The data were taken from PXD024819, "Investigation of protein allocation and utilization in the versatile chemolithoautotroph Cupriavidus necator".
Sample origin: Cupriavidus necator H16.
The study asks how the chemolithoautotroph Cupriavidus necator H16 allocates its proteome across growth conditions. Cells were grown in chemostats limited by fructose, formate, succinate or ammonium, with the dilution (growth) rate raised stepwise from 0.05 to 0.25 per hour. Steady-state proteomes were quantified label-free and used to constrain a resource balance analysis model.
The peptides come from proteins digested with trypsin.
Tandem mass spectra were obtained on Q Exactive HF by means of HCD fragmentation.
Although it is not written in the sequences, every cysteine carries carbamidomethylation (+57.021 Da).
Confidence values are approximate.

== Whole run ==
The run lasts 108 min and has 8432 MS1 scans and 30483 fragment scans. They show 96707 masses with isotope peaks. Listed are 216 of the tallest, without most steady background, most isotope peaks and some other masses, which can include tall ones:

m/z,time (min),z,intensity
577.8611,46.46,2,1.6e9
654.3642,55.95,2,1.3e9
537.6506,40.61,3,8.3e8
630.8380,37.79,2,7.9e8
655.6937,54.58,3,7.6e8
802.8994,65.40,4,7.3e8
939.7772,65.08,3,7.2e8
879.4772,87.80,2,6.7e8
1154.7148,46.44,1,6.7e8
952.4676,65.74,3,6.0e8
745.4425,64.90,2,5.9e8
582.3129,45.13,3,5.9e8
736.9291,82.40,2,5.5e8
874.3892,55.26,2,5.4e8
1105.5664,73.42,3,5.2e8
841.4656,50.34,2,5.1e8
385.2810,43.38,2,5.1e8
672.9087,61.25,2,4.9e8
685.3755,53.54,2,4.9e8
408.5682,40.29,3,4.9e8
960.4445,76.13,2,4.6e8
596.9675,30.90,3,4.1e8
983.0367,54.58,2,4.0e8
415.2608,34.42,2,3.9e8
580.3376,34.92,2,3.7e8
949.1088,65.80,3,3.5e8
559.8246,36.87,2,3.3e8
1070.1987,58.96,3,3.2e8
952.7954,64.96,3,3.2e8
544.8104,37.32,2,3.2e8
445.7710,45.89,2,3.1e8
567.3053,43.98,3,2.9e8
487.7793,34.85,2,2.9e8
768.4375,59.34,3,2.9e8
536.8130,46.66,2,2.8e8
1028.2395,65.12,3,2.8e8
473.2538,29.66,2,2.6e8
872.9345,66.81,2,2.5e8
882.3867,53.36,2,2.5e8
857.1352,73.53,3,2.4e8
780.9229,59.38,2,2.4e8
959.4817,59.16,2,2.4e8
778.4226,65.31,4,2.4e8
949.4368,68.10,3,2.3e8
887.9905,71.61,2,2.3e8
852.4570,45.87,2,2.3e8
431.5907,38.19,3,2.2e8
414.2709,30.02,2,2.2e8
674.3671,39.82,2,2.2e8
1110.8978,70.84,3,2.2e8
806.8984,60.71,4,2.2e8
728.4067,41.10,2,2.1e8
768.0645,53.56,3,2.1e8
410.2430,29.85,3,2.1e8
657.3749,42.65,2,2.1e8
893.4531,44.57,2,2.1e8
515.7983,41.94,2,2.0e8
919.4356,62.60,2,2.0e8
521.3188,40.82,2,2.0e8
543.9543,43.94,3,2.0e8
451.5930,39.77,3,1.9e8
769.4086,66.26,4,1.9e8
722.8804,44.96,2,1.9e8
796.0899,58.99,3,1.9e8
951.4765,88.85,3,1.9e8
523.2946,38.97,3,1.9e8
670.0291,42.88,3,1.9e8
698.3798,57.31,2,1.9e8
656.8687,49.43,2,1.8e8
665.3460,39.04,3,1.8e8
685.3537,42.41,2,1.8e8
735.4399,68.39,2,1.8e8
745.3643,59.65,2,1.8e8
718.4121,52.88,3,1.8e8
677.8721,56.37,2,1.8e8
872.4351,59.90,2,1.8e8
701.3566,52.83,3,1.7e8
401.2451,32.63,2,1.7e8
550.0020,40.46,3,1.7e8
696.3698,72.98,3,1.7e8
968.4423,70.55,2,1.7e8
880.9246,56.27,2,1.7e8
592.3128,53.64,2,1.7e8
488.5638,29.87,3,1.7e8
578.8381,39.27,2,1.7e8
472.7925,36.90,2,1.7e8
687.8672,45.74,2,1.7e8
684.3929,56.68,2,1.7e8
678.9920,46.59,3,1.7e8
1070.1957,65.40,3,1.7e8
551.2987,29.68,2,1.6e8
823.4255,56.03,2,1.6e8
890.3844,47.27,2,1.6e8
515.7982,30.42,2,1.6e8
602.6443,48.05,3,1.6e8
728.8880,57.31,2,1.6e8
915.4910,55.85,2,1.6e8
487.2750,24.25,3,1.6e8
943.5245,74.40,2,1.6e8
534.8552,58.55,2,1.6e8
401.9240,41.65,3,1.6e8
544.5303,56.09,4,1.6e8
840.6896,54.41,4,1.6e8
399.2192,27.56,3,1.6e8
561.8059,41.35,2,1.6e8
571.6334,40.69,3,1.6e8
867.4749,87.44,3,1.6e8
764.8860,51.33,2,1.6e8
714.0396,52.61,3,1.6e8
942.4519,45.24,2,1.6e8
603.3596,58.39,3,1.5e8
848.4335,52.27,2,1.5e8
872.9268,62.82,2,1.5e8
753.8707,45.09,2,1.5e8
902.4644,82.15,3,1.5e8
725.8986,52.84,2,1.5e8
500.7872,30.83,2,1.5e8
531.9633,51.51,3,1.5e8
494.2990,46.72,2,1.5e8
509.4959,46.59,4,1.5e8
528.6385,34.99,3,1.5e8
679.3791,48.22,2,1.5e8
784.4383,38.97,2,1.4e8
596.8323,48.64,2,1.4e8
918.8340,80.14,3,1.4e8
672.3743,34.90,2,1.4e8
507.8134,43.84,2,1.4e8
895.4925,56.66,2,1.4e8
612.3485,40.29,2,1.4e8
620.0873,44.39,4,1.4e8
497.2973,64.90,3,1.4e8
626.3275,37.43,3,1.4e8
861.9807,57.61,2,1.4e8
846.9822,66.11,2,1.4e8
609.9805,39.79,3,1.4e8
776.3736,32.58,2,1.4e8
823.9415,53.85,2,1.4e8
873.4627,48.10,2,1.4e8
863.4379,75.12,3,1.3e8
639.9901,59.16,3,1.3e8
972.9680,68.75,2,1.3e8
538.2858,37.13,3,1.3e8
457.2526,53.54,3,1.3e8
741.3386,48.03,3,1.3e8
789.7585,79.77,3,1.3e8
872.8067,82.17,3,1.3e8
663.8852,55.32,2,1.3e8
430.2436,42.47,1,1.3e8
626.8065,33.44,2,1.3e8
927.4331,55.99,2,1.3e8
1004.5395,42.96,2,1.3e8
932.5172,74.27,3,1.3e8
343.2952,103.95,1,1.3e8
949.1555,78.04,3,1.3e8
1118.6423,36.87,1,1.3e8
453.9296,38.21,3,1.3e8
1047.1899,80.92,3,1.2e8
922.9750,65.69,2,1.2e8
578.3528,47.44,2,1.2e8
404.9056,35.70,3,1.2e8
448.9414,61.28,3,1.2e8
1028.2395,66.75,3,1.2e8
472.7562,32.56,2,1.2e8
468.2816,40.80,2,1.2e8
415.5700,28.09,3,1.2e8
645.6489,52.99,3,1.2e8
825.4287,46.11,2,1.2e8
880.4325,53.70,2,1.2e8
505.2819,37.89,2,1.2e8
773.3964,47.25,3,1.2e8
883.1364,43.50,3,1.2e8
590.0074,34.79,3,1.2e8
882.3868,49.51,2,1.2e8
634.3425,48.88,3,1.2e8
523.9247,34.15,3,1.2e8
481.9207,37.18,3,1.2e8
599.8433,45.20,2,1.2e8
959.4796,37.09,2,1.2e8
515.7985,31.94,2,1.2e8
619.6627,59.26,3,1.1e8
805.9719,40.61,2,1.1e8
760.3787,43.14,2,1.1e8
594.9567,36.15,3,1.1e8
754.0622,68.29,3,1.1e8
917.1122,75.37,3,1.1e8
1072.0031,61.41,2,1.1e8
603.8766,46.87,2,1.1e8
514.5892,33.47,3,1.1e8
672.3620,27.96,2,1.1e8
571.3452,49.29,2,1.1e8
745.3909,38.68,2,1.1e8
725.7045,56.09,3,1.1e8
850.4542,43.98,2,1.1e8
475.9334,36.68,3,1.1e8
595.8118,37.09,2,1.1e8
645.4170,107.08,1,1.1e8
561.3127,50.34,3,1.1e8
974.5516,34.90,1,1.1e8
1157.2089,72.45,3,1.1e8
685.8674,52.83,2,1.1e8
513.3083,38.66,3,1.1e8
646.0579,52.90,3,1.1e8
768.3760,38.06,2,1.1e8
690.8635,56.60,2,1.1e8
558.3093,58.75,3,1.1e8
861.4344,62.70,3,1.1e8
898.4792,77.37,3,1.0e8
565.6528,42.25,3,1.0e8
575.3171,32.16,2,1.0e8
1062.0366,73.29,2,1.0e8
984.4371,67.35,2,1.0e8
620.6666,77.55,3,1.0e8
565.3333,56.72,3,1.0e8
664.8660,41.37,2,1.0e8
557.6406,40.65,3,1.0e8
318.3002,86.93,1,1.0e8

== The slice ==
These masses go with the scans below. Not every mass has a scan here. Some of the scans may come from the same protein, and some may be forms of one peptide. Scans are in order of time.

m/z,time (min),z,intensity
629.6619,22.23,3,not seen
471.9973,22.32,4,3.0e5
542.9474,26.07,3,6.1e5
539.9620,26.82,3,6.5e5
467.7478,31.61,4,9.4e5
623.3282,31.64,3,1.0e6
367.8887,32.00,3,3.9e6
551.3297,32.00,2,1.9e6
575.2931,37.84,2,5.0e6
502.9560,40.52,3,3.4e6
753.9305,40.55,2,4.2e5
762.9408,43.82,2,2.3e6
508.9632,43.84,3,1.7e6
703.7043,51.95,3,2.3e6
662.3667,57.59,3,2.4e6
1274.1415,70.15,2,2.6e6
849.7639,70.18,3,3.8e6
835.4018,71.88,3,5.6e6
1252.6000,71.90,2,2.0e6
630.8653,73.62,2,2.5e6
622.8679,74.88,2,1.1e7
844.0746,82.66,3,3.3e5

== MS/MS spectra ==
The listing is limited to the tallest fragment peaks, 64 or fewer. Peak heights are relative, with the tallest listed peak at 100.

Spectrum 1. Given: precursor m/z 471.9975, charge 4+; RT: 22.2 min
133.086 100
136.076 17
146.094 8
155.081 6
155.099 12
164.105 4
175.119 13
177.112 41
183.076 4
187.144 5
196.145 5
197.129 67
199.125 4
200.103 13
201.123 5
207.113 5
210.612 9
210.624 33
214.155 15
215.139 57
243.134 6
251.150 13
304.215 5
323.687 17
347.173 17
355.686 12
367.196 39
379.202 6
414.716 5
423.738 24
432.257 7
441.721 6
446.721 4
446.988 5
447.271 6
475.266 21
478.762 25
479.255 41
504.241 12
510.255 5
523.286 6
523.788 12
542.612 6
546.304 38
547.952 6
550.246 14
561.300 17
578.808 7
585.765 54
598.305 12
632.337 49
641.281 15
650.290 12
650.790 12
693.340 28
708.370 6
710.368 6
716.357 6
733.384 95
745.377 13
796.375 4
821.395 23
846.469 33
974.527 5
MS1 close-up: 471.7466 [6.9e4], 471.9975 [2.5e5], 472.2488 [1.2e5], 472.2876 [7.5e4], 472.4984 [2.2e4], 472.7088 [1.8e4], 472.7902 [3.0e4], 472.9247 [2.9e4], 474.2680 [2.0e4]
Ion assignments: 432.257 is y3 +REK, 561.300 is y4 +E, 632.337 is y5 +A, 733.384 is y6 +T, 367.196 is y6++, 846.469 is y7 +I, 423.738 is y7++, 974.527 is y8 +Q, 523.286 is y9++ +A, 510.255 is y13+++, 547.952 is y14+++ +L, 243.134 is b2 +EI, 716.357 is y6-NH3, 478.762 is y8-H2O++, 479.255 is y8-NH3++, 578.808 is y10-NH3++, 475.266 is b4-H2O, 546.304 is b5-H2O, 693.340 is b6-H2O, 347.173 is b6-H2O++, 821.395 is b7-H2O, 446.721 is b8-H2O++, 215.139 is a2, 200.103 is internal QA, 251.150 is internal LH, 523.788 is y9++ 13C
Proposed sequence: EILHAM[Oxidation]QAQITAEREK selected as M+1
Certainty: confident, 99%

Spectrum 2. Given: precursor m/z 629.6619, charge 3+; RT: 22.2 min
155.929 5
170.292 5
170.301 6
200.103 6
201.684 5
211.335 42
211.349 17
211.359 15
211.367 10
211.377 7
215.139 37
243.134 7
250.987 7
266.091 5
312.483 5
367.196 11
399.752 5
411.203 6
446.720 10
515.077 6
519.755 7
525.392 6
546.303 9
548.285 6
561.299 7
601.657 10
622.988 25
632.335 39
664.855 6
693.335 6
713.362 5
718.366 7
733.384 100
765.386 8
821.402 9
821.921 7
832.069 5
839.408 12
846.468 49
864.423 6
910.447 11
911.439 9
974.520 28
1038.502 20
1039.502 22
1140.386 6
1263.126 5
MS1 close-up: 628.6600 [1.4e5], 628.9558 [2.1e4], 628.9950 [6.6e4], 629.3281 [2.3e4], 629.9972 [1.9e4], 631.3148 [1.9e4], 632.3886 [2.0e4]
Ion assignments: 561.299 is y4, 632.335 is y5 +A, 733.384 is y6 +T, 367.196 is y6++, 846.468 is y7 +I, 974.520 is y8 +Q, 243.134 is b2 +EI, 839.408 is b7, 910.447 is b8 +A, 1038.502 is b9 +Q, 519.755 is b9++, 546.303 is b5-H2O, 693.335 is b6-H2O, 821.402 is b7-H2O, 411.203 is b7-H2O++, 446.720 is b8-H2O++, 215.139 is a2, 622.988 is precursor-NH3+++, 200.103 is internal QA, 1039.502 is b9 13C
Proposed sequence: EILHAM[Oxidation]QAQITAEREK selected as M+3
Certainty: fairly confident, 90%

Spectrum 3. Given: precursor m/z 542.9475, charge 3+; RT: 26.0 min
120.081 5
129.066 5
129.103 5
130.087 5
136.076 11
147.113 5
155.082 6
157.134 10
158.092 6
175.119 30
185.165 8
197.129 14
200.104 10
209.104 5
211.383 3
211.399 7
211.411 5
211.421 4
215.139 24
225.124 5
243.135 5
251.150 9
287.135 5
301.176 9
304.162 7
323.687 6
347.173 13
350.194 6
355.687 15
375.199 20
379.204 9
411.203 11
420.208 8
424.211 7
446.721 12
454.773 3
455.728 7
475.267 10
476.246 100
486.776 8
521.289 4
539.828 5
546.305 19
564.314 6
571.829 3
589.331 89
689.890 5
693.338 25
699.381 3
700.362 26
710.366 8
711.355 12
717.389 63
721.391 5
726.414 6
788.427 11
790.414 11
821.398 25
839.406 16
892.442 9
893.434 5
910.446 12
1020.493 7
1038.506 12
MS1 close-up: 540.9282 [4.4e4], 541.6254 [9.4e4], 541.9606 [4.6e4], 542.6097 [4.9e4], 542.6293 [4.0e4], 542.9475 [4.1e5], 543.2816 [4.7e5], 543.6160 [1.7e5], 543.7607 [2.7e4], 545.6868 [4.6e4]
Ion assignments: 175.119 is y1 +R, 304.162 is y2 +E, 375.199 is y3 +A, 476.246 is y4 +T, 589.331 is y5 +I, 717.389 is y6 +Q, 788.427 is y7 +A, 243.135 is b2 +EI, 564.314 is b5 +LHA, 711.355 is b6 +M[Oxidation], 839.406 is b7 +Q, 420.208 is b7++, 910.446 is b8 +A, 455.728 is b8++, 1038.506 is b9 +Q, 158.092 is y1-NH3, 287.135 is y2-NH3, 699.381 is y6-H2O, 700.362 is y6-NH3, 350.194 is y6-H2O++, 225.124 is b2-H2O, 475.267 is b4-H2O, 546.305 is b5-H2O, 693.338 is b6-H2O, 347.173 is b6-H2O++, 821.398 is b7-H2O, 411.203 is b7-H2O++, 892.442 is b8-H2O, 446.721 is b8-H2O++, 1020.493 is b9-H2O, 215.139 is a2, 200.104 is internal QA, 209.104 is internal HA, 251.150 is internal LH
Proposed sequence: EILHAM[Oxidation]QAQITAER
Certainty: confident, 99%

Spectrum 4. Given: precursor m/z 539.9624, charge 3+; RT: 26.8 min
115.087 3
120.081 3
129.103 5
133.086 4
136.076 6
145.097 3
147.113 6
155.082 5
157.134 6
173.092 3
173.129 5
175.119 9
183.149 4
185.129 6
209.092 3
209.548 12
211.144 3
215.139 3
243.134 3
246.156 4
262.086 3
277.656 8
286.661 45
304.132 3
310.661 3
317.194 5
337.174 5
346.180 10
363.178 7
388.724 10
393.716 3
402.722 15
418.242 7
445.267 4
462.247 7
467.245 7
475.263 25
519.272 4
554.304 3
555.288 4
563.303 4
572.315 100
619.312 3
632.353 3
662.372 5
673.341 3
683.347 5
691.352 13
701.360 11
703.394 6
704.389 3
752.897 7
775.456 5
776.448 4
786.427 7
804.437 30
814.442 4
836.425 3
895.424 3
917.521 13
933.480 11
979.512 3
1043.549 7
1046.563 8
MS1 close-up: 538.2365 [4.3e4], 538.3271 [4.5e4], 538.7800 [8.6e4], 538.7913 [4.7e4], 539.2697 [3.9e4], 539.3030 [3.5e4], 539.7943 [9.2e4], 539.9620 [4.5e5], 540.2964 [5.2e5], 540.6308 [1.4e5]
Ion assignments: 175.119 is y1 +R, 246.156 is y2 +A, 317.194 is y3 +A, 418.242 is y4 +T, 475.263 is y5 +G, 572.315 is y6 +P, 286.661 is y6++, 701.360 is y7 +E, 814.442 is y8 +L, 1043.549 is y11 +GTA, 752.897 is y16++, 211.144 is b2 +IP, 632.353 is b7, 804.437 is b9 +TA, 402.722 is b9++, 917.521 is b10 +L, 1046.563 is b11 +E, 554.304 is y6-H2O, 555.288 is y6-NH3, 277.656 is y6-H2O++, 683.347 is y7-H2O, 786.427 is b9-H2O, 393.716 is b9-H2O++, 563.303 is b12-H2O++, 183.149 is a2, 145.097 is internal TA-CO, 155.082 is internal PG, 157.134 is internal AL-CO, 173.092 is internal TA, 185.129 is internal AL, 215.139 is internal LE-CO, 243.134 is internal LE, 363.178 is internal PAGH, 462.247 is internal PAGHV, 519.272 is internal PAGHVG
Proposed sequence: IPAGHVGTALEPGTAAR
Certainty: confident, 99%

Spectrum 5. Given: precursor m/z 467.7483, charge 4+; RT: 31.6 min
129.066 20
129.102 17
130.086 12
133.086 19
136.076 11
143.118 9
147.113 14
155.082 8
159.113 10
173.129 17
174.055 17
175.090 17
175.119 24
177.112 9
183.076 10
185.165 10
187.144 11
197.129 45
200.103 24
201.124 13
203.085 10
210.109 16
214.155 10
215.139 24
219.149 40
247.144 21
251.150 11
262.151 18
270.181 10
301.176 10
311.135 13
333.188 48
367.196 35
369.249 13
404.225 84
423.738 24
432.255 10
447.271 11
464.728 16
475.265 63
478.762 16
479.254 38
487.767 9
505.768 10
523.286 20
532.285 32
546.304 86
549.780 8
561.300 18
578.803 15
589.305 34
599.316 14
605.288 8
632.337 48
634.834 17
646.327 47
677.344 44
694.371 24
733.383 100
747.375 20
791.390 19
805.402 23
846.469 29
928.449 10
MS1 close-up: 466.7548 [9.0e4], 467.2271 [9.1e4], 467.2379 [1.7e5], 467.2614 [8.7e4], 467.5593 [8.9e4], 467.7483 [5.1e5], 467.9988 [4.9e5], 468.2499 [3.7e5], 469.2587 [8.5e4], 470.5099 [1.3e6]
Ion assignments: 147.113 is y1 +K, 432.255 is y3 +RE, 561.300 is y4 +E, 632.337 is y5 +A, 733.383 is y6 +T, 367.196 is y6++, 846.469 is y7 +I, 423.738 is y7++, 487.767 is y8++ +Q, 523.286 is y9++ +A, 247.144 is b4++, 129.102 is y1-H2O, 130.086 is y1-NH3, 478.762 is y8-H2O++, 479.254 is y8-NH3++, 578.803 is y10-NH3++, 475.265 is b4-H2O, 546.304 is b5-H2O, 677.344 is b6-H2O, 805.402 is b7-H2O, 215.139 is a2, 175.090 is internal AM-CO, 200.103 is internal QA, 203.085 is internal AM, 251.150 is internal LH
Proposed sequence: EILHAMQAQITAEREK
Certainty: confident, 99%

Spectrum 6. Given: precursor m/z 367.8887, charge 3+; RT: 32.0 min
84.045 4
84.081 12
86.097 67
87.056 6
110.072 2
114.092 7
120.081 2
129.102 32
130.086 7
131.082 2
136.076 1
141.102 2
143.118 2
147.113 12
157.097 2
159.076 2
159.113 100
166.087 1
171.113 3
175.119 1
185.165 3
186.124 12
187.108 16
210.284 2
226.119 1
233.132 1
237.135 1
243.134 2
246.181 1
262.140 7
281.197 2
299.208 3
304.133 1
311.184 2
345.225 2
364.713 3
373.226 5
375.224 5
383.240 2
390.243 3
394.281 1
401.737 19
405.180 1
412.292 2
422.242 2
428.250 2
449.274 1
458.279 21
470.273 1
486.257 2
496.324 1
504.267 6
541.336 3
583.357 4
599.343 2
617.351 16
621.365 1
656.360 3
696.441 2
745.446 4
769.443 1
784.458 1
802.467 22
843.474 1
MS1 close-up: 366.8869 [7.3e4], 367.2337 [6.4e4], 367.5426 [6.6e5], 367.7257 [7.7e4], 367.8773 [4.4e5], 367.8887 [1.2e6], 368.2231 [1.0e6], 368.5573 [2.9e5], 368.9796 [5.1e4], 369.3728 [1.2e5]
Ion assignments: 147.113 is y1 +K, 262.140 is y2 +D, 375.224 is y3 +L, 504.267 is y4 +E, 617.351 is y5 +L, 745.446 is y6 +K, 373.226 is y6++, 802.467 is y7 +G, 401.737 is y7++, 458.279 is y8++ +I, 187.108 is b2 +SV, 129.102 is y1-H2O, 130.086 is y1-NH3, 486.257 is y4-H2O, 599.343 is y5-H2O, 364.713 is y6-NH3++, 784.458 is y7-H2O, 449.274 is y8-H2O++, 159.113 is a2, 143.118 is internal IG-CO, 171.113 is internal IG, 186.124 is internal GK, 243.134 is internal LE, 299.208 is internal IGK, 412.292 is internal IGKL, 428.250 is internal GKLE, 84.045 is imm(E-H2O), 84.081 is imm(K-NH3), 86.097 is imm(L/I)
Proposed sequence: SVIGKLELDK
Certainty: confident, 99%
Apparently also in the isolation window: TGVM[Oxidation]LSLHVK [z=3] - 159.076 is b2, 246.181 is y2, 383.240 is y3, 405.180 is b4, 496.324 is y4, 583.357 is y5, 696.441 is y6, 843.474 is y7

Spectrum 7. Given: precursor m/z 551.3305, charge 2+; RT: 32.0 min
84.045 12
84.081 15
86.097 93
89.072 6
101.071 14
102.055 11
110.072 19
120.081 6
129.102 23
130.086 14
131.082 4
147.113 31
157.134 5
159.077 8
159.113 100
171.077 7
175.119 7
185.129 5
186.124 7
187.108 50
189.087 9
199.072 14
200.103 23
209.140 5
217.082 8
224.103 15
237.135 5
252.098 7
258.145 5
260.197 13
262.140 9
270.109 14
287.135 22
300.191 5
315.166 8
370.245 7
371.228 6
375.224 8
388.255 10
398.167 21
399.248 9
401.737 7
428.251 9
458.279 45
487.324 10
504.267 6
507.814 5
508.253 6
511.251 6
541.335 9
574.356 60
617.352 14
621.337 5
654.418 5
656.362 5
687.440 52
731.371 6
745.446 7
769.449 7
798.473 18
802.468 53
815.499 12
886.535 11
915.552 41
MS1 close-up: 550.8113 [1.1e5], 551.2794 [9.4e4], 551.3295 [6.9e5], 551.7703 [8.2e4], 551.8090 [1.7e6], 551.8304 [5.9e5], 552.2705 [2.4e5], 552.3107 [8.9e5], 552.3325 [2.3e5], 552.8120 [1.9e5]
The same neutral mass as scan 6, in a different charge state and at about the same time. The peaks in common include scan 6's y2, y3, y4, y5, y6, y7, y7++ and y8++.
Ion assignments: 147.113 is y1 +K, 262.140 is y2 +D, 375.224 is y3 +L, 504.267 is y4 +E, 617.352 is y5 +L, 745.446 is y6 +K, 802.468 is y7 +G, 401.737 is y7++, 915.552 is y8 +I, 458.279 is y8++, 507.814 is y9++ +V, 187.108 is b2 +SV, 300.191 is b3 +I, 129.102 is y1-H2O, 130.086 is y1-NH3, 159.113 is a2, 186.124 is internal GK, 371.228 is internal KLE, 428.251 is internal GKLE, 84.045 is imm(E-H2O), 84.081 is imm(K-NH3), 86.097 is imm(L/I), 102.055 is imm(E)
Proposed sequence: SVIGKLELDK
Certainty: confident, 99%
Apparently also in the isolation window: ESAQLSVQLK [z=2] - 217.082 is b2, 260.197 is y2, 388.255 is y3, 487.324 is y4, 574.356 is y5, 687.440 is y6, 815.499 is y7, 886.535 is y8

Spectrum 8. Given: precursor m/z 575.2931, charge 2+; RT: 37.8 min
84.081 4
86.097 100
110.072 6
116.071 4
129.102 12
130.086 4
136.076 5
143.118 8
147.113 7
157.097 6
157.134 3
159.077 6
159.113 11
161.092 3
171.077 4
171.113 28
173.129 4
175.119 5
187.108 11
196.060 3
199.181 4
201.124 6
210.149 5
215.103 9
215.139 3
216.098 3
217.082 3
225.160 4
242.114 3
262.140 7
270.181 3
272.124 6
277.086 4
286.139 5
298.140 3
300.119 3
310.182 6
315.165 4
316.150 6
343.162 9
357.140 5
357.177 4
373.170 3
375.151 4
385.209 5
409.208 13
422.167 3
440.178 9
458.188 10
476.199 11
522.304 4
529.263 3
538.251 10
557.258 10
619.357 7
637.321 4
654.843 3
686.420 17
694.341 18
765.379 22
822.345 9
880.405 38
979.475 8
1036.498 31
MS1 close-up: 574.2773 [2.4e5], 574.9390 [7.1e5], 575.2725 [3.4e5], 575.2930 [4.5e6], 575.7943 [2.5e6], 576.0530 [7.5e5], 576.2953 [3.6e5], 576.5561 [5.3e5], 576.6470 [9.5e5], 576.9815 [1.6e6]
Ion assignments: 147.113 is y1 +K, 262.140 is y2 +D, 409.208 is y3 +F, 538.251 is y4 +E, 637.321 is y5 +V, 694.341 is y6 +G, 765.379 is y7 +A, 880.405 is y8 +D, 979.475 is y9 +V, 1036.498 is y10 +G, 171.113 is b2 +IG, 270.181 is b3 +V, 385.209 is b4 +D, 129.102 is y1-H2O, 130.086 is y1-NH3, 143.118 is a2, 157.097 is internal GV, 187.108 is internal VD-CO, 215.103 is internal VD, 272.124 is internal GVD, 286.139 is internal VDA, 343.162 is internal GVDA, 357.177 is internal AGVE, 84.081 is imm(K-NH3), 86.097 is imm(L/I)
Proposed sequence: IGVDAGVEFDK
Certainty: confident, 99%

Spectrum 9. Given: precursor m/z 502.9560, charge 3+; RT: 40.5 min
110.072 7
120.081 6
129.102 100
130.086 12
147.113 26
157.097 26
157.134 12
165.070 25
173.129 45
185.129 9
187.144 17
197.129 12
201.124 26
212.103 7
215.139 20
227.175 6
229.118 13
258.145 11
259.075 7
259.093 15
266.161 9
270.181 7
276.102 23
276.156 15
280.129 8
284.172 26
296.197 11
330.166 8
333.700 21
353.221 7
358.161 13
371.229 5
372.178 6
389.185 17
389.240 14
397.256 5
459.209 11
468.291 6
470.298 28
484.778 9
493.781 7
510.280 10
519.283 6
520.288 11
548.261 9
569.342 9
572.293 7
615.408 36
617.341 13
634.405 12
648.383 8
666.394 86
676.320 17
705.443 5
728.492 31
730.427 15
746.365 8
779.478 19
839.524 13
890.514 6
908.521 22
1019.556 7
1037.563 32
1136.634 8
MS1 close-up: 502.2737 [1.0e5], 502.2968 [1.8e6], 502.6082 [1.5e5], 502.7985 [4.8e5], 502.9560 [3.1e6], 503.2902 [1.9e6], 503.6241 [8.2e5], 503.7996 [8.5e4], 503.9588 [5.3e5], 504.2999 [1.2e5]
Ion assignments: 147.113 is y1 +K, 284.172 is y2 +H, 397.256 is y3 +I, 468.291 is y4 +A, 569.342 is y5 +T, 666.394 is y6 +P, 333.700 is y6++, 779.478 is y7 +L, 908.521 is y8 +E, 1037.563 is y9 +E, 519.283 is y9++, 1136.634 is y10 +V, 157.097 is b2 +GV, 270.181 is b3 +I, 371.229 is b4 +T, 470.298 is b5 +V, 130.086 is y1-NH3, 266.161 is y2-H2O, 648.383 is y6-H2O, 890.514 is y8-H2O, 1019.556 is y9-H2O, 510.280 is y9-H2O++, 353.221 is b4-H2O, 129.102 is a2, 157.134 is internal AI-CO, 173.129 is internal TV-CO, 185.129 is internal AI, 187.144 is internal IT-CO, 197.129 is internal IT-H2O, 201.124 is internal TV, 215.139 is internal IT, 229.118 is internal VE, 259.093 is internal EE, 330.166 is internal TVE, 358.161 is internal VEE, 372.178 is internal EEL, 459.209 is internal TVEE, 520.288 is internal PTAIH, 110.072 is imm(H)
Proposed sequence: GVITVEELPTAIHK
Certainty: confident, 99%
Apparently also in the isolation window: M[Oxidation]QIILLEK [z=2] - 276.102 is b2, 276.156 is y2, 389.185 is b3, 389.240 is y3, 615.408 is y5, 728.492 is y6

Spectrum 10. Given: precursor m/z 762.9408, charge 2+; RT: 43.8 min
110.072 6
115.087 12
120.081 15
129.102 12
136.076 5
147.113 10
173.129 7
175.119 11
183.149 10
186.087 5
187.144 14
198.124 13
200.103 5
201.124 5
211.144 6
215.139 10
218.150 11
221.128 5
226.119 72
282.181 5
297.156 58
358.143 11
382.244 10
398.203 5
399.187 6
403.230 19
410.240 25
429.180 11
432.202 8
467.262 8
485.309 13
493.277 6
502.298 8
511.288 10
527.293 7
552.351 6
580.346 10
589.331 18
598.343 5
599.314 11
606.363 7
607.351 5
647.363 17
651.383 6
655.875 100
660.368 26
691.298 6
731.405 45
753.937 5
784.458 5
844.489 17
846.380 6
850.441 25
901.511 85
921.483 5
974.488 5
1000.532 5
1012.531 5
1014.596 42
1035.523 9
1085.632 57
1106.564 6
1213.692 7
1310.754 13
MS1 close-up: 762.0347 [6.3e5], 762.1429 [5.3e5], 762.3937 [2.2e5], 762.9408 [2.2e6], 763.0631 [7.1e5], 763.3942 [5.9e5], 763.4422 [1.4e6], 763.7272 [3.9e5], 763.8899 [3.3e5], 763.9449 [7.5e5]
Ion assignments: 147.113 is y1 +K, 218.150 is y2 +A, 403.230 is y4 +GQ, 502.298 is y5 +V, 589.331 is y6 +S, 660.368 is y7 +A, 731.405 is y8 +A, 844.489 is y9 +L, 901.511 is y10 +G, 1014.596 is y11 +L, 1085.632 is y12 +A, 1213.692 is y13 +Q, 607.351 is y13++, 1310.754 is y14 +P, 655.875 is y14++, 215.139 is b2 +LT, 511.288 is b5 +PQA, 129.102 is y1-H2O, 201.124 is y2-NH3, 598.343 is y13-H2O++, 647.363 is y14-NH3++, 493.277 is b5-H2O, 606.363 is b6-H2O, 187.144 is a2, 753.937 is precursor-H2O++, 186.087 is internal GQ, 198.124 is internal PQ-CO, 200.103 is internal QA, 226.119 is internal PQ, 297.156 is internal PQA, 398.203 is internal TPQA, 410.240 is internal PQAL, 467.262 is internal PQALG, 580.346 is internal PQALGL
Proposed sequence: LTPQALGLAASVGQAK
Certainty: confident, 99%
Apparently also in the isolation window: RIEQM[Oxidation]QAEGVTFRPGVMVTDGELPAGIK [z=4] - 485.309 is y5, 527.293 is b4, 784.458 is y8, 1000.532 is y10

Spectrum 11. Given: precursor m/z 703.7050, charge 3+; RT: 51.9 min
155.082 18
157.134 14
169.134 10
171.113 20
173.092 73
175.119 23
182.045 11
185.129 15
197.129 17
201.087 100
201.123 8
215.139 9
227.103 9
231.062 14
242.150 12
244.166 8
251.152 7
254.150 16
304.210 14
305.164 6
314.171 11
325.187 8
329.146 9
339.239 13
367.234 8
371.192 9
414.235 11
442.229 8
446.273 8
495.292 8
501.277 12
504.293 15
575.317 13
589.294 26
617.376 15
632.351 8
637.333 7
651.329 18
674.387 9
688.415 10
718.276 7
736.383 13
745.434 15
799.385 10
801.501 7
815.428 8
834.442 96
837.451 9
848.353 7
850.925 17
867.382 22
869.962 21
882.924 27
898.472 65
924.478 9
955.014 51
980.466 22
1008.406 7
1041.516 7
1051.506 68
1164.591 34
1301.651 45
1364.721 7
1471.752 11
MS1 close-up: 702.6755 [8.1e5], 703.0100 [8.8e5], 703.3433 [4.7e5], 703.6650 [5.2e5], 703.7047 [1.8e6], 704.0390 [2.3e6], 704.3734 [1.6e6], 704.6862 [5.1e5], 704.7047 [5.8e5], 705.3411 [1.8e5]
Ion assignments: 175.119 is y1 +R, 589.294 is y5, 867.382 is y7 +YD, 980.466 is y8 +L, 1051.506 is y9 +A, 1164.591 is y10 +I, 1301.651 is y11 +H, 651.329 is y11++, 1471.752 is y13 +GI, 736.383 is y13++, 834.442 is y15++ +PV, 869.962 is y16++ +A, 898.472 is y17++ +G, 955.014 is y18++ +L, 201.087 is b2 +AE, 314.171 is b3 +L, 371.192 is b4 +G, 442.229 is b5 +A, 173.092 is a2, 414.235 is a5, 157.134 is internal IA-CO, 169.134 is internal PV-CO, 171.113 is internal LG, 185.129 is internal IA, 197.129 is internal PV, 242.150 is internal LGA, 251.152 is internal IH, 254.150 is internal PVG, 325.187 is internal GAPV, 367.234 is internal PVGI, 504.293 is internal PVGIH, 617.376 is internal PVGIHI
Proposed sequence: AELGAPVGIHIALYDAVDER
Certainty: confident, 99%

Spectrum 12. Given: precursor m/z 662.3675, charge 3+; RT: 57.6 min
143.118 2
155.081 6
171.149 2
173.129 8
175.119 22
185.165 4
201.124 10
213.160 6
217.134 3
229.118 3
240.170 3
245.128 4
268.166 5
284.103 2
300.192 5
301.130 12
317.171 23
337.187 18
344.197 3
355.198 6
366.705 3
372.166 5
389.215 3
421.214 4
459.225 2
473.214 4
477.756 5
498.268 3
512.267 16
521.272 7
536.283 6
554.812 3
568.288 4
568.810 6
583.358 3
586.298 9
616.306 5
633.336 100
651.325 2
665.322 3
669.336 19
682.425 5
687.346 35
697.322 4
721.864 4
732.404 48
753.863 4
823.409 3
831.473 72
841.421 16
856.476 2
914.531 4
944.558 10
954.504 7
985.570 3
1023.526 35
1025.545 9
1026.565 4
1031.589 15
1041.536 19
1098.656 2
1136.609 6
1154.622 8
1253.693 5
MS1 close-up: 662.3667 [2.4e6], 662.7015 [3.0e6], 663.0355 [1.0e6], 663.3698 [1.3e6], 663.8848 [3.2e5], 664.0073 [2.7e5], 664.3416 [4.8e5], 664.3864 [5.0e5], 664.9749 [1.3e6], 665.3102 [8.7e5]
Ion assignments: 175.119 is y1 +R, 389.215 is y3 +VD, 536.283 is y4 +F, 633.336 is y5 +P, 317.171 is y5++, 732.404 is y6 +V, 366.705 is y6++, 831.473 is y7 +V, 944.558 is y8 +I, 1031.589 is y9 +S, 301.130 is b2 +YH, 372.166 is b3 +A, 473.214 is b4 +T, 586.298 is b5 +L, 687.346 is b6 +T, 841.421 is b8 +PG, 421.214 is b8++, 954.504 is b9 +L, 477.756 is b9++, 1041.536 is b10 +S, 521.272 is b10++, 1154.622 is b11 +I, 1253.693 is b12 +V, 616.306 is y5-NH3, 568.288 is b5-H2O, 669.336 is b6-H2O, 823.409 is b8-H2O, 1023.526 is b10-H2O, 512.267 is b10-H2O++, 1136.609 is b11-H2O, 568.810 is b11-H2O++, 155.081 is internal PG, 173.129 is internal LS-CO, 185.165 is internal IV-CO, 201.124 is internal LS, 213.160 is internal IV, 217.134 is internal PF-CO, 245.128 is internal PF, 268.166 is internal PGL, 300.192 is internal SIV, 344.197 is internal VPF, 355.198 is internal PGLS, 459.225 is internal PFVD
Proposed sequence: YHATLTPGLSIVVPFVDR
Certainty: confident, 99%

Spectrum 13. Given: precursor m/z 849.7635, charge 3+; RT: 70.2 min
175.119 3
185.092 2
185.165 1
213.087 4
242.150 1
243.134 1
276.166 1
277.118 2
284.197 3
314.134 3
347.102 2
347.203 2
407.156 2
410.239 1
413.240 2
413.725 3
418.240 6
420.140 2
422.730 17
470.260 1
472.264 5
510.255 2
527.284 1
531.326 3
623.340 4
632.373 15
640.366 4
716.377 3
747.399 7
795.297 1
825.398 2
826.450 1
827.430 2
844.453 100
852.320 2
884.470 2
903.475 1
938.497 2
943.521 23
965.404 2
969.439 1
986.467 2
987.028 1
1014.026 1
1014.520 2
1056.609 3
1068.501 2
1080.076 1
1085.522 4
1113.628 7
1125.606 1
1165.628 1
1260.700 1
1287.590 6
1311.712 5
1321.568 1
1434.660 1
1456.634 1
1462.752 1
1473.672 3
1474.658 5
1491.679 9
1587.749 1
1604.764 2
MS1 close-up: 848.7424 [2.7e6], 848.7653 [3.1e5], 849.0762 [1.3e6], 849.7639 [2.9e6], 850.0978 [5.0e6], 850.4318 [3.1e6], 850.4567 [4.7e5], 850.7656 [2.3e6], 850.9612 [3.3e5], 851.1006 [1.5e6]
Ion assignments: 175.119 is y1 +R, 276.166 is y2 +T, 347.203 is y3 +A, 418.240 is y4 +A, 531.326 is y5 +L, 632.373 is y6 +T, 747.399 is y7 +D, 844.453 is y8 +P, 422.730 is y8++, 943.521 is y9 +V, 472.264 is y9++, 1056.609 is y10 +I, 1113.628 is y11 +G, 1260.700 is y12 +F, 1462.752 is y14 +SD, 284.197 is b3 +GLL, 413.240 is b4 +E, 527.284 is b5 +N, 640.366 is b6 +L, 986.467 is b9 +GCE, 1085.522 is b10 +V, 1287.590 is b12 +SD, 1434.660 is b13 +F, 1491.679 is b14 +G, 1604.764 is b15 +I, 826.450 is y8-H2O, 827.430 is y8-NH3, 413.725 is y8-H2O++, 510.255 is b5-NH3, 623.340 is b6-NH3, 969.439 is b9-NH3, 1068.501 is b10-NH3, 1473.672 is b14-H2O, 1474.658 is b14-NH3, 1587.749 is b15-NH3, 185.092 is internal PD-CO, 213.087 is internal PD, 243.134 is internal LE, 314.134 is internal PDT, 347.102 is internal GCE, 407.156 is internal SDFG, 470.260 is internal LLEN
Proposed sequence: GLLENLGCEVSDFGIVPDTLAATR
Certainty: confident, 99%

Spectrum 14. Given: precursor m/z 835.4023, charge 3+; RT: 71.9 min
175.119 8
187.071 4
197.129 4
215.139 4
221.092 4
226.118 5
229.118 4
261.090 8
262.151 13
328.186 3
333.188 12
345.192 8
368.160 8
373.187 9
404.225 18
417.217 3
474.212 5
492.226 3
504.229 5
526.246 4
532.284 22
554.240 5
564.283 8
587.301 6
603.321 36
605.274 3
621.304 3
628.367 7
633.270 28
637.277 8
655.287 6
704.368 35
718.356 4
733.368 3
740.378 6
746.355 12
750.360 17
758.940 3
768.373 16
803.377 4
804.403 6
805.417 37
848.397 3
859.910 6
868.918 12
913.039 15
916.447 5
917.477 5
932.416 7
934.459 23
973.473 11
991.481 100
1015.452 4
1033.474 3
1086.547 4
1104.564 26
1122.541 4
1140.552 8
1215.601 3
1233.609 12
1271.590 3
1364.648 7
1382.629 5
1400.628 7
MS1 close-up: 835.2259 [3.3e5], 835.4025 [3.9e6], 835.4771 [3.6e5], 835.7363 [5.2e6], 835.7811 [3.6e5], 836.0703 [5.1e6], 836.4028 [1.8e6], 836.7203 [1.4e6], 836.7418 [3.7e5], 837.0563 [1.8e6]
Ion assignments: 175.119 is y1 +R, 262.151 is y2 +S, 333.188 is y3 +A, 404.225 is y4 +A, 532.284 is y5 +Q, 603.321 is y6 +A, 704.368 is y7 +T, 805.417 is y8 +T, 934.459 is y9 +E, 991.481 is y10 +G, 1104.564 is y11 +I, 1233.609 is y12 +E, 1364.648 is y13 +M, 868.918 is y17++, 221.092 is b2 +YG, 368.160 is b3 +F, 554.240 is b4 +W, 655.287 is b5 +T, 768.373 is b6 +L, 1140.552 is b10, 1271.590 is b11 +M, 1400.628 is b12 +E, 916.447 is y9-H2O, 973.473 is y10-H2O, 1086.547 is y11-H2O, 1215.601 is y12-H2O, 859.910 is y17-H2O++, 637.277 is b5-H2O, 750.360 is b6-H2O, 1122.541 is b10-H2O, 1382.629 is b12-H2O, 526.246 is a4, 740.378 is a6, 187.071 is internal GE, 197.129 is internal TL-H2O, 215.139 is internal TL, 226.118 is internal PAG, 261.090 is internal ME, 373.187 is internal PAGF, 492.226 is internal GFWT, 504.229 is internal PAGFM, 633.270 is internal PAGFME
Proposed sequence: YGFWTLPAGFMEIGETTAQAASR
Certainty: confident, 99%

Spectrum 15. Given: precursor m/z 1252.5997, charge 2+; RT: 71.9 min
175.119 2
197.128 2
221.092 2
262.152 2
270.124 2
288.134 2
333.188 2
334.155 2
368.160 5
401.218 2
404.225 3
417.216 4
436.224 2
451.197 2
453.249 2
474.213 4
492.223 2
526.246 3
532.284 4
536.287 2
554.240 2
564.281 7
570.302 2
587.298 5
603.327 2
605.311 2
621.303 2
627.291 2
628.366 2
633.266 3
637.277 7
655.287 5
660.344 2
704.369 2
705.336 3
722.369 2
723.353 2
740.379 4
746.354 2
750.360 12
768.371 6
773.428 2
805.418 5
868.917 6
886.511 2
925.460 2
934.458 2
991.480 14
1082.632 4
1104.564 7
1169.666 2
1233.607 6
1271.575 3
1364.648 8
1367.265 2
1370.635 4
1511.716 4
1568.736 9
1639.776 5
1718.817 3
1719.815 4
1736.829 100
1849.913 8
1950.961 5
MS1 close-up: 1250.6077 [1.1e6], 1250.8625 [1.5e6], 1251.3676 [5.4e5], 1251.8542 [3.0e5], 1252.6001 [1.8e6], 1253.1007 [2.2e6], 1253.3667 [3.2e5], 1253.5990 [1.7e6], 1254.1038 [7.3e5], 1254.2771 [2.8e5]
The same neutral mass as scan 14, at another charge and at about the same time. Shared peaks include that scan's y7, y8, y9, y10, y11, y12, y13 and y17++.
Ion assignments: 175.119 is y1 +R, 262.152 is y2 +S, 333.188 is y3 +A, 404.225 is y4 +A, 532.284 is y5 +Q, 603.327 is y6 +A, 704.369 is y7 +T, 805.418 is y8 +T, 934.458 is y9 +E, 991.480 is y10 +G, 1104.564 is y11 +I, 1233.607 is y12 +E, 1364.648 is y13 +M, 1511.716 is y14 +F, 1568.736 is y15 +G, 1639.776 is y16 +A, 1736.829 is y17 +P, 868.917 is y17++, 1849.913 is y18 +L, 925.460 is y18++, 1950.961 is y19 +T, 221.092 is b2 +YG, 368.160 is b3 +F, 554.240 is b4 +W, 655.287 is b5 +T, 768.371 is b6 +L, 1718.817 is y17-H2O, 1719.815 is y17-NH3, 637.277 is b5-H2O, 750.360 is b6-H2O, 526.246 is a4, 627.291 is a5, 740.379 is a6, 270.124 is internal WT-H2O, 288.134 is internal WT, 334.155 is internal FW, 401.218 is internal WTL, 492.223 is internal GFWT, 633.266 is internal PAGFME
Proposed sequence: YGFWTLPAGFMEIGETTAQAASR
Certainty: confident, 99%

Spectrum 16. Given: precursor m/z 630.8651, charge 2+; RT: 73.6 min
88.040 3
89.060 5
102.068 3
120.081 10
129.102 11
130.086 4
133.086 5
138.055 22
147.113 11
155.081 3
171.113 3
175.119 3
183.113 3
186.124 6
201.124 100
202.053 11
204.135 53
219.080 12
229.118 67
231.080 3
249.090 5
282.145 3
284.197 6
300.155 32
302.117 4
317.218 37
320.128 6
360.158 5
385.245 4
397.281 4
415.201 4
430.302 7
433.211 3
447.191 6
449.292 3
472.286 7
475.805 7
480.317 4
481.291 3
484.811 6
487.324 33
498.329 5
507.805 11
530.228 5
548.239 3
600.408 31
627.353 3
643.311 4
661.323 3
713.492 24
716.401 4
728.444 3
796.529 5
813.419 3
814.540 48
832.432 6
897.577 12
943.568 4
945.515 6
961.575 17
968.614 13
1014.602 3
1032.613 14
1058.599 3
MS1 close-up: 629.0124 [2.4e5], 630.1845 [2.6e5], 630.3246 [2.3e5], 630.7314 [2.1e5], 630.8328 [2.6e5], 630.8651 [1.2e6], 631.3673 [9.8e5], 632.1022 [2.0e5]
Ion assignments: 147.113 is y1 +K, 204.135 is y2 +G, 317.218 is y3 +I, 430.302 is y4 +I, 487.324 is y5 +G, 600.408 is y6 +L, 713.492 is y7 +L, 814.540 is y8 +T, 961.575 is y9 +M[Oxidation], 481.291 is y9++, 1032.613 is y10 +A, 229.118 is b2 +DL, 300.155 is b3 +A, 447.191 is b4 +M[Oxidation], 548.239 is b5 +T, 661.323 is b6 +L, 129.102 is y1-H2O, 130.086 is y1-NH3, 186.124 is y2-H2O, 796.529 is y8-H2O, 897.577 is y9-CH4SO, 943.568 is y9-H2O, 449.292 is y9-CH4SO++, 472.286 is y9-H2O++, 968.614 is y10-CH4SO, 1014.602 is y10-H2O, 507.805 is y10-H2O++, 282.145 is b3-H2O, 530.228 is b5-H2O, 643.311 is b6-H2O, 813.419 is b8-H2O, 88.040 is a1, 201.124 is a2, 171.113 is internal LG, 219.080 is internal AM[Oxidation], 231.080 is internal M[Oxidation]T-H2O, 249.090 is internal M[Oxidation]T, 284.197 is internal LLG, 302.117 is internal AM[Oxidation]T-H2O, 320.128 is internal AM[Oxidation]T, 385.245 is internal TLLG, 397.281 is internal LLGI, 433.211 is internal LAM[Oxidation]T
Proposed sequence: DLAM[Oxidation]TLLGIIGK
Certainty: confident, 99%

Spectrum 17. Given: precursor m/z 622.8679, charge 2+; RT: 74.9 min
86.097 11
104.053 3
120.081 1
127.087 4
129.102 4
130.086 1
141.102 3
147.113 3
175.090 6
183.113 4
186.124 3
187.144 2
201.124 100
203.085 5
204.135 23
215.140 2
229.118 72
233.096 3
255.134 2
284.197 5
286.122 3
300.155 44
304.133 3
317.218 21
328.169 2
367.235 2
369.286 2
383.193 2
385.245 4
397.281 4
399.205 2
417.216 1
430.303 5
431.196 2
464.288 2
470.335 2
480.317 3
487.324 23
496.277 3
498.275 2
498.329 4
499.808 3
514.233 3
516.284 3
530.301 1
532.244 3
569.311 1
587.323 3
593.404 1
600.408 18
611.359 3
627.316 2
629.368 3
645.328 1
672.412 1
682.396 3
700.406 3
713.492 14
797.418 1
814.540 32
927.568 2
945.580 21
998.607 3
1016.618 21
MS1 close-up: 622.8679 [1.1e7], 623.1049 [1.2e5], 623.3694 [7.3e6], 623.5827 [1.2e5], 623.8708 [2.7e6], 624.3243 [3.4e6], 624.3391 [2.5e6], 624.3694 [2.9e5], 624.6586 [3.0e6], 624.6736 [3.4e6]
Compared with scan 16, this peptide measures about 15.99 Da lighter. The peaks in common include scan 16's y1, y2, y3, y4, y5, y6, y7 and y8. Moved by the same mass: scan 16's b4 to 431.196, b5 to 532.244, b6 to 645.328, y9 to 945.580, y10 to 1016.618.
Ion assignments: 147.113 is y1 +K, 204.135 is y2 +G, 317.218 is y3 +I, 430.303 is y4 +I, 487.324 is y5 +G, 600.408 is y6 +L, 713.492 is y7 +L, 814.540 is y8 +T, 945.580 is y9 +M, 1016.618 is y10 +A, 229.118 is b2 +DL, 300.155 is b3 +A, 431.196 is b4 +M, 532.244 is b5 +T, 645.328 is b6 +L, 129.102 is y1-H2O, 130.086 is y1-NH3, 186.124 is y2-H2O, 927.568 is y9-H2O, 464.288 is y9-H2O++, 998.607 is y10-H2O, 499.808 is y10-H2O++, 514.233 is b5-H2O, 627.316 is b6-H2O, 797.418 is b8-H2O, 201.124 is a2, 175.090 is internal AM-CO, 187.144 is internal TL-CO, 203.085 is internal AM, 215.140 is internal TL, 233.096 is internal MT, 284.197 is internal LLG, 286.122 is internal AMT-H2O, 304.133 is internal AMT, 385.245 is internal TLLG, 397.281 is internal LLGI, 417.216 is internal LAMT, 86.097 is imm(L/I), 104.053 is imm(M)
Proposed sequence: DLAMTLLGIIGK
Certainty: confident, 99%

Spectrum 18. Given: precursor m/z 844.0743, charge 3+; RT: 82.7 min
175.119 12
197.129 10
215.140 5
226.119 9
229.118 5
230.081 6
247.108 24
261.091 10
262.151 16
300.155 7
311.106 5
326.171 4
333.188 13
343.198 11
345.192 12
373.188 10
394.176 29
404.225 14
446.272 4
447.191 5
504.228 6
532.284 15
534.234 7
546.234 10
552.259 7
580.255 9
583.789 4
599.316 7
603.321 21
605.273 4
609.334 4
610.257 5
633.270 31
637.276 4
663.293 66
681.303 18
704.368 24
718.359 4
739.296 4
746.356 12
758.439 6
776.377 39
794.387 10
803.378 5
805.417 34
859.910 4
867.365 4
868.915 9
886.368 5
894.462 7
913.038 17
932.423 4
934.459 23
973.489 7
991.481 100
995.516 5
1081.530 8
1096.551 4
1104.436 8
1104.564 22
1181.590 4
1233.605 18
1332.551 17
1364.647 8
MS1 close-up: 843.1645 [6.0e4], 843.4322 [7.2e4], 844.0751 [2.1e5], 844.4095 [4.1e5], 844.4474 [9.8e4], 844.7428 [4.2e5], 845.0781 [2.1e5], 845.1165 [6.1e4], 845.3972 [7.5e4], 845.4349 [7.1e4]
Relative to scan 14, this peptide measures about 26.02 Da heavier. The peaks in common include that scan's y7, y8, y9, y10, y11, y12, y13 and y17++. Shifted by that mass: that scan's b2 to 247.108, b3 to 394.176, b4 to 580.255, b5 to 681.303, b6 to 794.387.
Ion assignments: 175.119 is y1 +R, 262.151 is y2 +S, 333.188 is y3 +A, 404.225 is y4 +A, 532.284 is y5 +Q, 603.321 is y6 +A, 704.368 is y7 +T, 805.417 is y8 +T, 934.459 is y9 +E, 991.481 is y10 +G, 1104.564 is y11 +I, 1233.605 is y12 +E, 1364.647 is y13 +M, 868.915 is y17++, 247.108 is b2 +[Delta:H(2)C(2)]-YG, 394.176 is b3 +F, 580.255 is b4 +W, 681.303 is b5 +T, 794.387 is b6 +L, 859.910 is y17-H2O++, 663.293 is b5-H2O, 776.377 is b6-H2O, 552.259 is a4, 197.129 is internal TL-H2O, 215.140 is internal TL, 226.119 is internal PAG, 261.091 is internal ME, 300.155 is internal EIG, 373.188 is internal PAGF, 504.228 is internal PAGFM, 633.270 is internal PAGFME
Proposed sequence: [Delta:H(2)C(2)]-YGFWTLPAGFMEIGETTAQAASR
Certainty: fairly confident, 85%
Lower-ranked matches: something unlisted (doubtful, 15%)

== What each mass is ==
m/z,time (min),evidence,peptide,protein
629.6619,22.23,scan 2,EILHAM[Oxidation]QAQITAEREK selected as M+3,"Membrane protease subunits, stomatin/prohibitin homologs (Q0KA35)"
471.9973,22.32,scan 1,EILHAM[Oxidation]QAQITAEREK selected as M+1,"Membrane protease subunits, stomatin/prohibitin homologs (Q0KA35)"
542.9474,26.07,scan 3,EILHAM[Oxidation]QAQITAER,"Membrane protease subunits, stomatin/prohibitin homologs (Q0KA35)"
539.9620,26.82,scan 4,IPAGHVGTALEPGTAAR,Molybdopterin molybdenumtransferase (A0AAE6DG79)
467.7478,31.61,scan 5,EILHAMQAQITAEREK,"Membrane protease subunits, stomatin/prohibitin homologs (Q0KA35)"
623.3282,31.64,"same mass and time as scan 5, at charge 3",EILHAMQAQITAEREK,"Membrane protease subunits, stomatin/prohibitin homologs (Q0KA35)"
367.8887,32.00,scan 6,SVIGKLELDK,"Membrane protease subunits, stomatin/prohibitin homologs (Q0KA35)"
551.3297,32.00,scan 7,SVIGKLELDK,"Membrane protease subunits, stomatin/prohibitin homologs (Q0KA35)"
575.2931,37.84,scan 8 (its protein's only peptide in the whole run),IGVDAGVEFDK,MFS transporter (A0A1U9UN47) (rests on one peptide)
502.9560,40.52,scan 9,GVITVEELPTAIHK,DUF1840 domain-containing protein (Q0KFB1)
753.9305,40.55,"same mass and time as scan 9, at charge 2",GVITVEELPTAIHK,DUF1840 domain-containing protein (Q0KFB1)
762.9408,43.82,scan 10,LTPQALGLAASVGQAK,Molybdopterin molybdenumtransferase (A0AAE6DG79)
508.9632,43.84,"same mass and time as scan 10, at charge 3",LTPQALGLAASVGQAK,Molybdopterin molybdenumtransferase (A0AAE6DG79)
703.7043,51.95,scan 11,AELGAPVGIHIALYDAVDER,UDP-N-acetylmuramate--alanine ligase (Q0K6X8)
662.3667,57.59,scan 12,YHATLTPGLSIVVPFVDR,"Membrane protease subunits, stomatin/prohibitin homologs (Q0KA35)"
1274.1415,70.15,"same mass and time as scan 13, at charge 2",GLLENLGCEVSDFGIVPDTLAATR,Molybdopterin molybdenumtransferase (A0AAE6DG79)
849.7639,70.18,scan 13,GLLENLGCEVSDFGIVPDTLAATR,Molybdopterin molybdenumtransferase (A0AAE6DG79)
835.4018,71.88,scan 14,YGFWTLPAGFMEIGETTAQAASR,ADP-ribose pyrophosphatase (Q0KBT1)
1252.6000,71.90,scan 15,YGFWTLPAGFMEIGETTAQAASR,ADP-ribose pyrophosphatase (Q0KBT1)
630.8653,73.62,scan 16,DLAM[Oxidation]TLLGIIGK,DUF1840 domain-containing protein (Q0KFB1)
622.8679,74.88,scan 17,DLAMTLLGIIGK,DUF1840 domain-containing protein (Q0KFB1)
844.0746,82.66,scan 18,[Delta:H(2)C(2)]-YGFWTLPAGFMEIGETTAQAASR,ADP-ribose pyrophosphatase (Q0KBT1)

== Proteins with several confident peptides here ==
- Scans 1, 2, 3, 5, 6, 7 and 12: 4 peptides of Membrane protease subunits, stomatin/prohibitin homologs (H16_A2036, Q0KA35). These scans cover residues 42-59, 123-132 and 172-187 of its 310 residues.
- Scans 4, 10 and 13: 3 peptides of Molybdopterin molybdenumtransferase (E6A55_11620, A0AAE6DG79). These scans cover residues 86-102, 161-176 and 216-239 of its 412 residues.
- Scans 9, 16 and 17: 2 peptides of DUF1840 domain-containing protein (H16_A0158, Q0KFB1). These scans cover residues 18-29 and 35-48 of its 106 residues.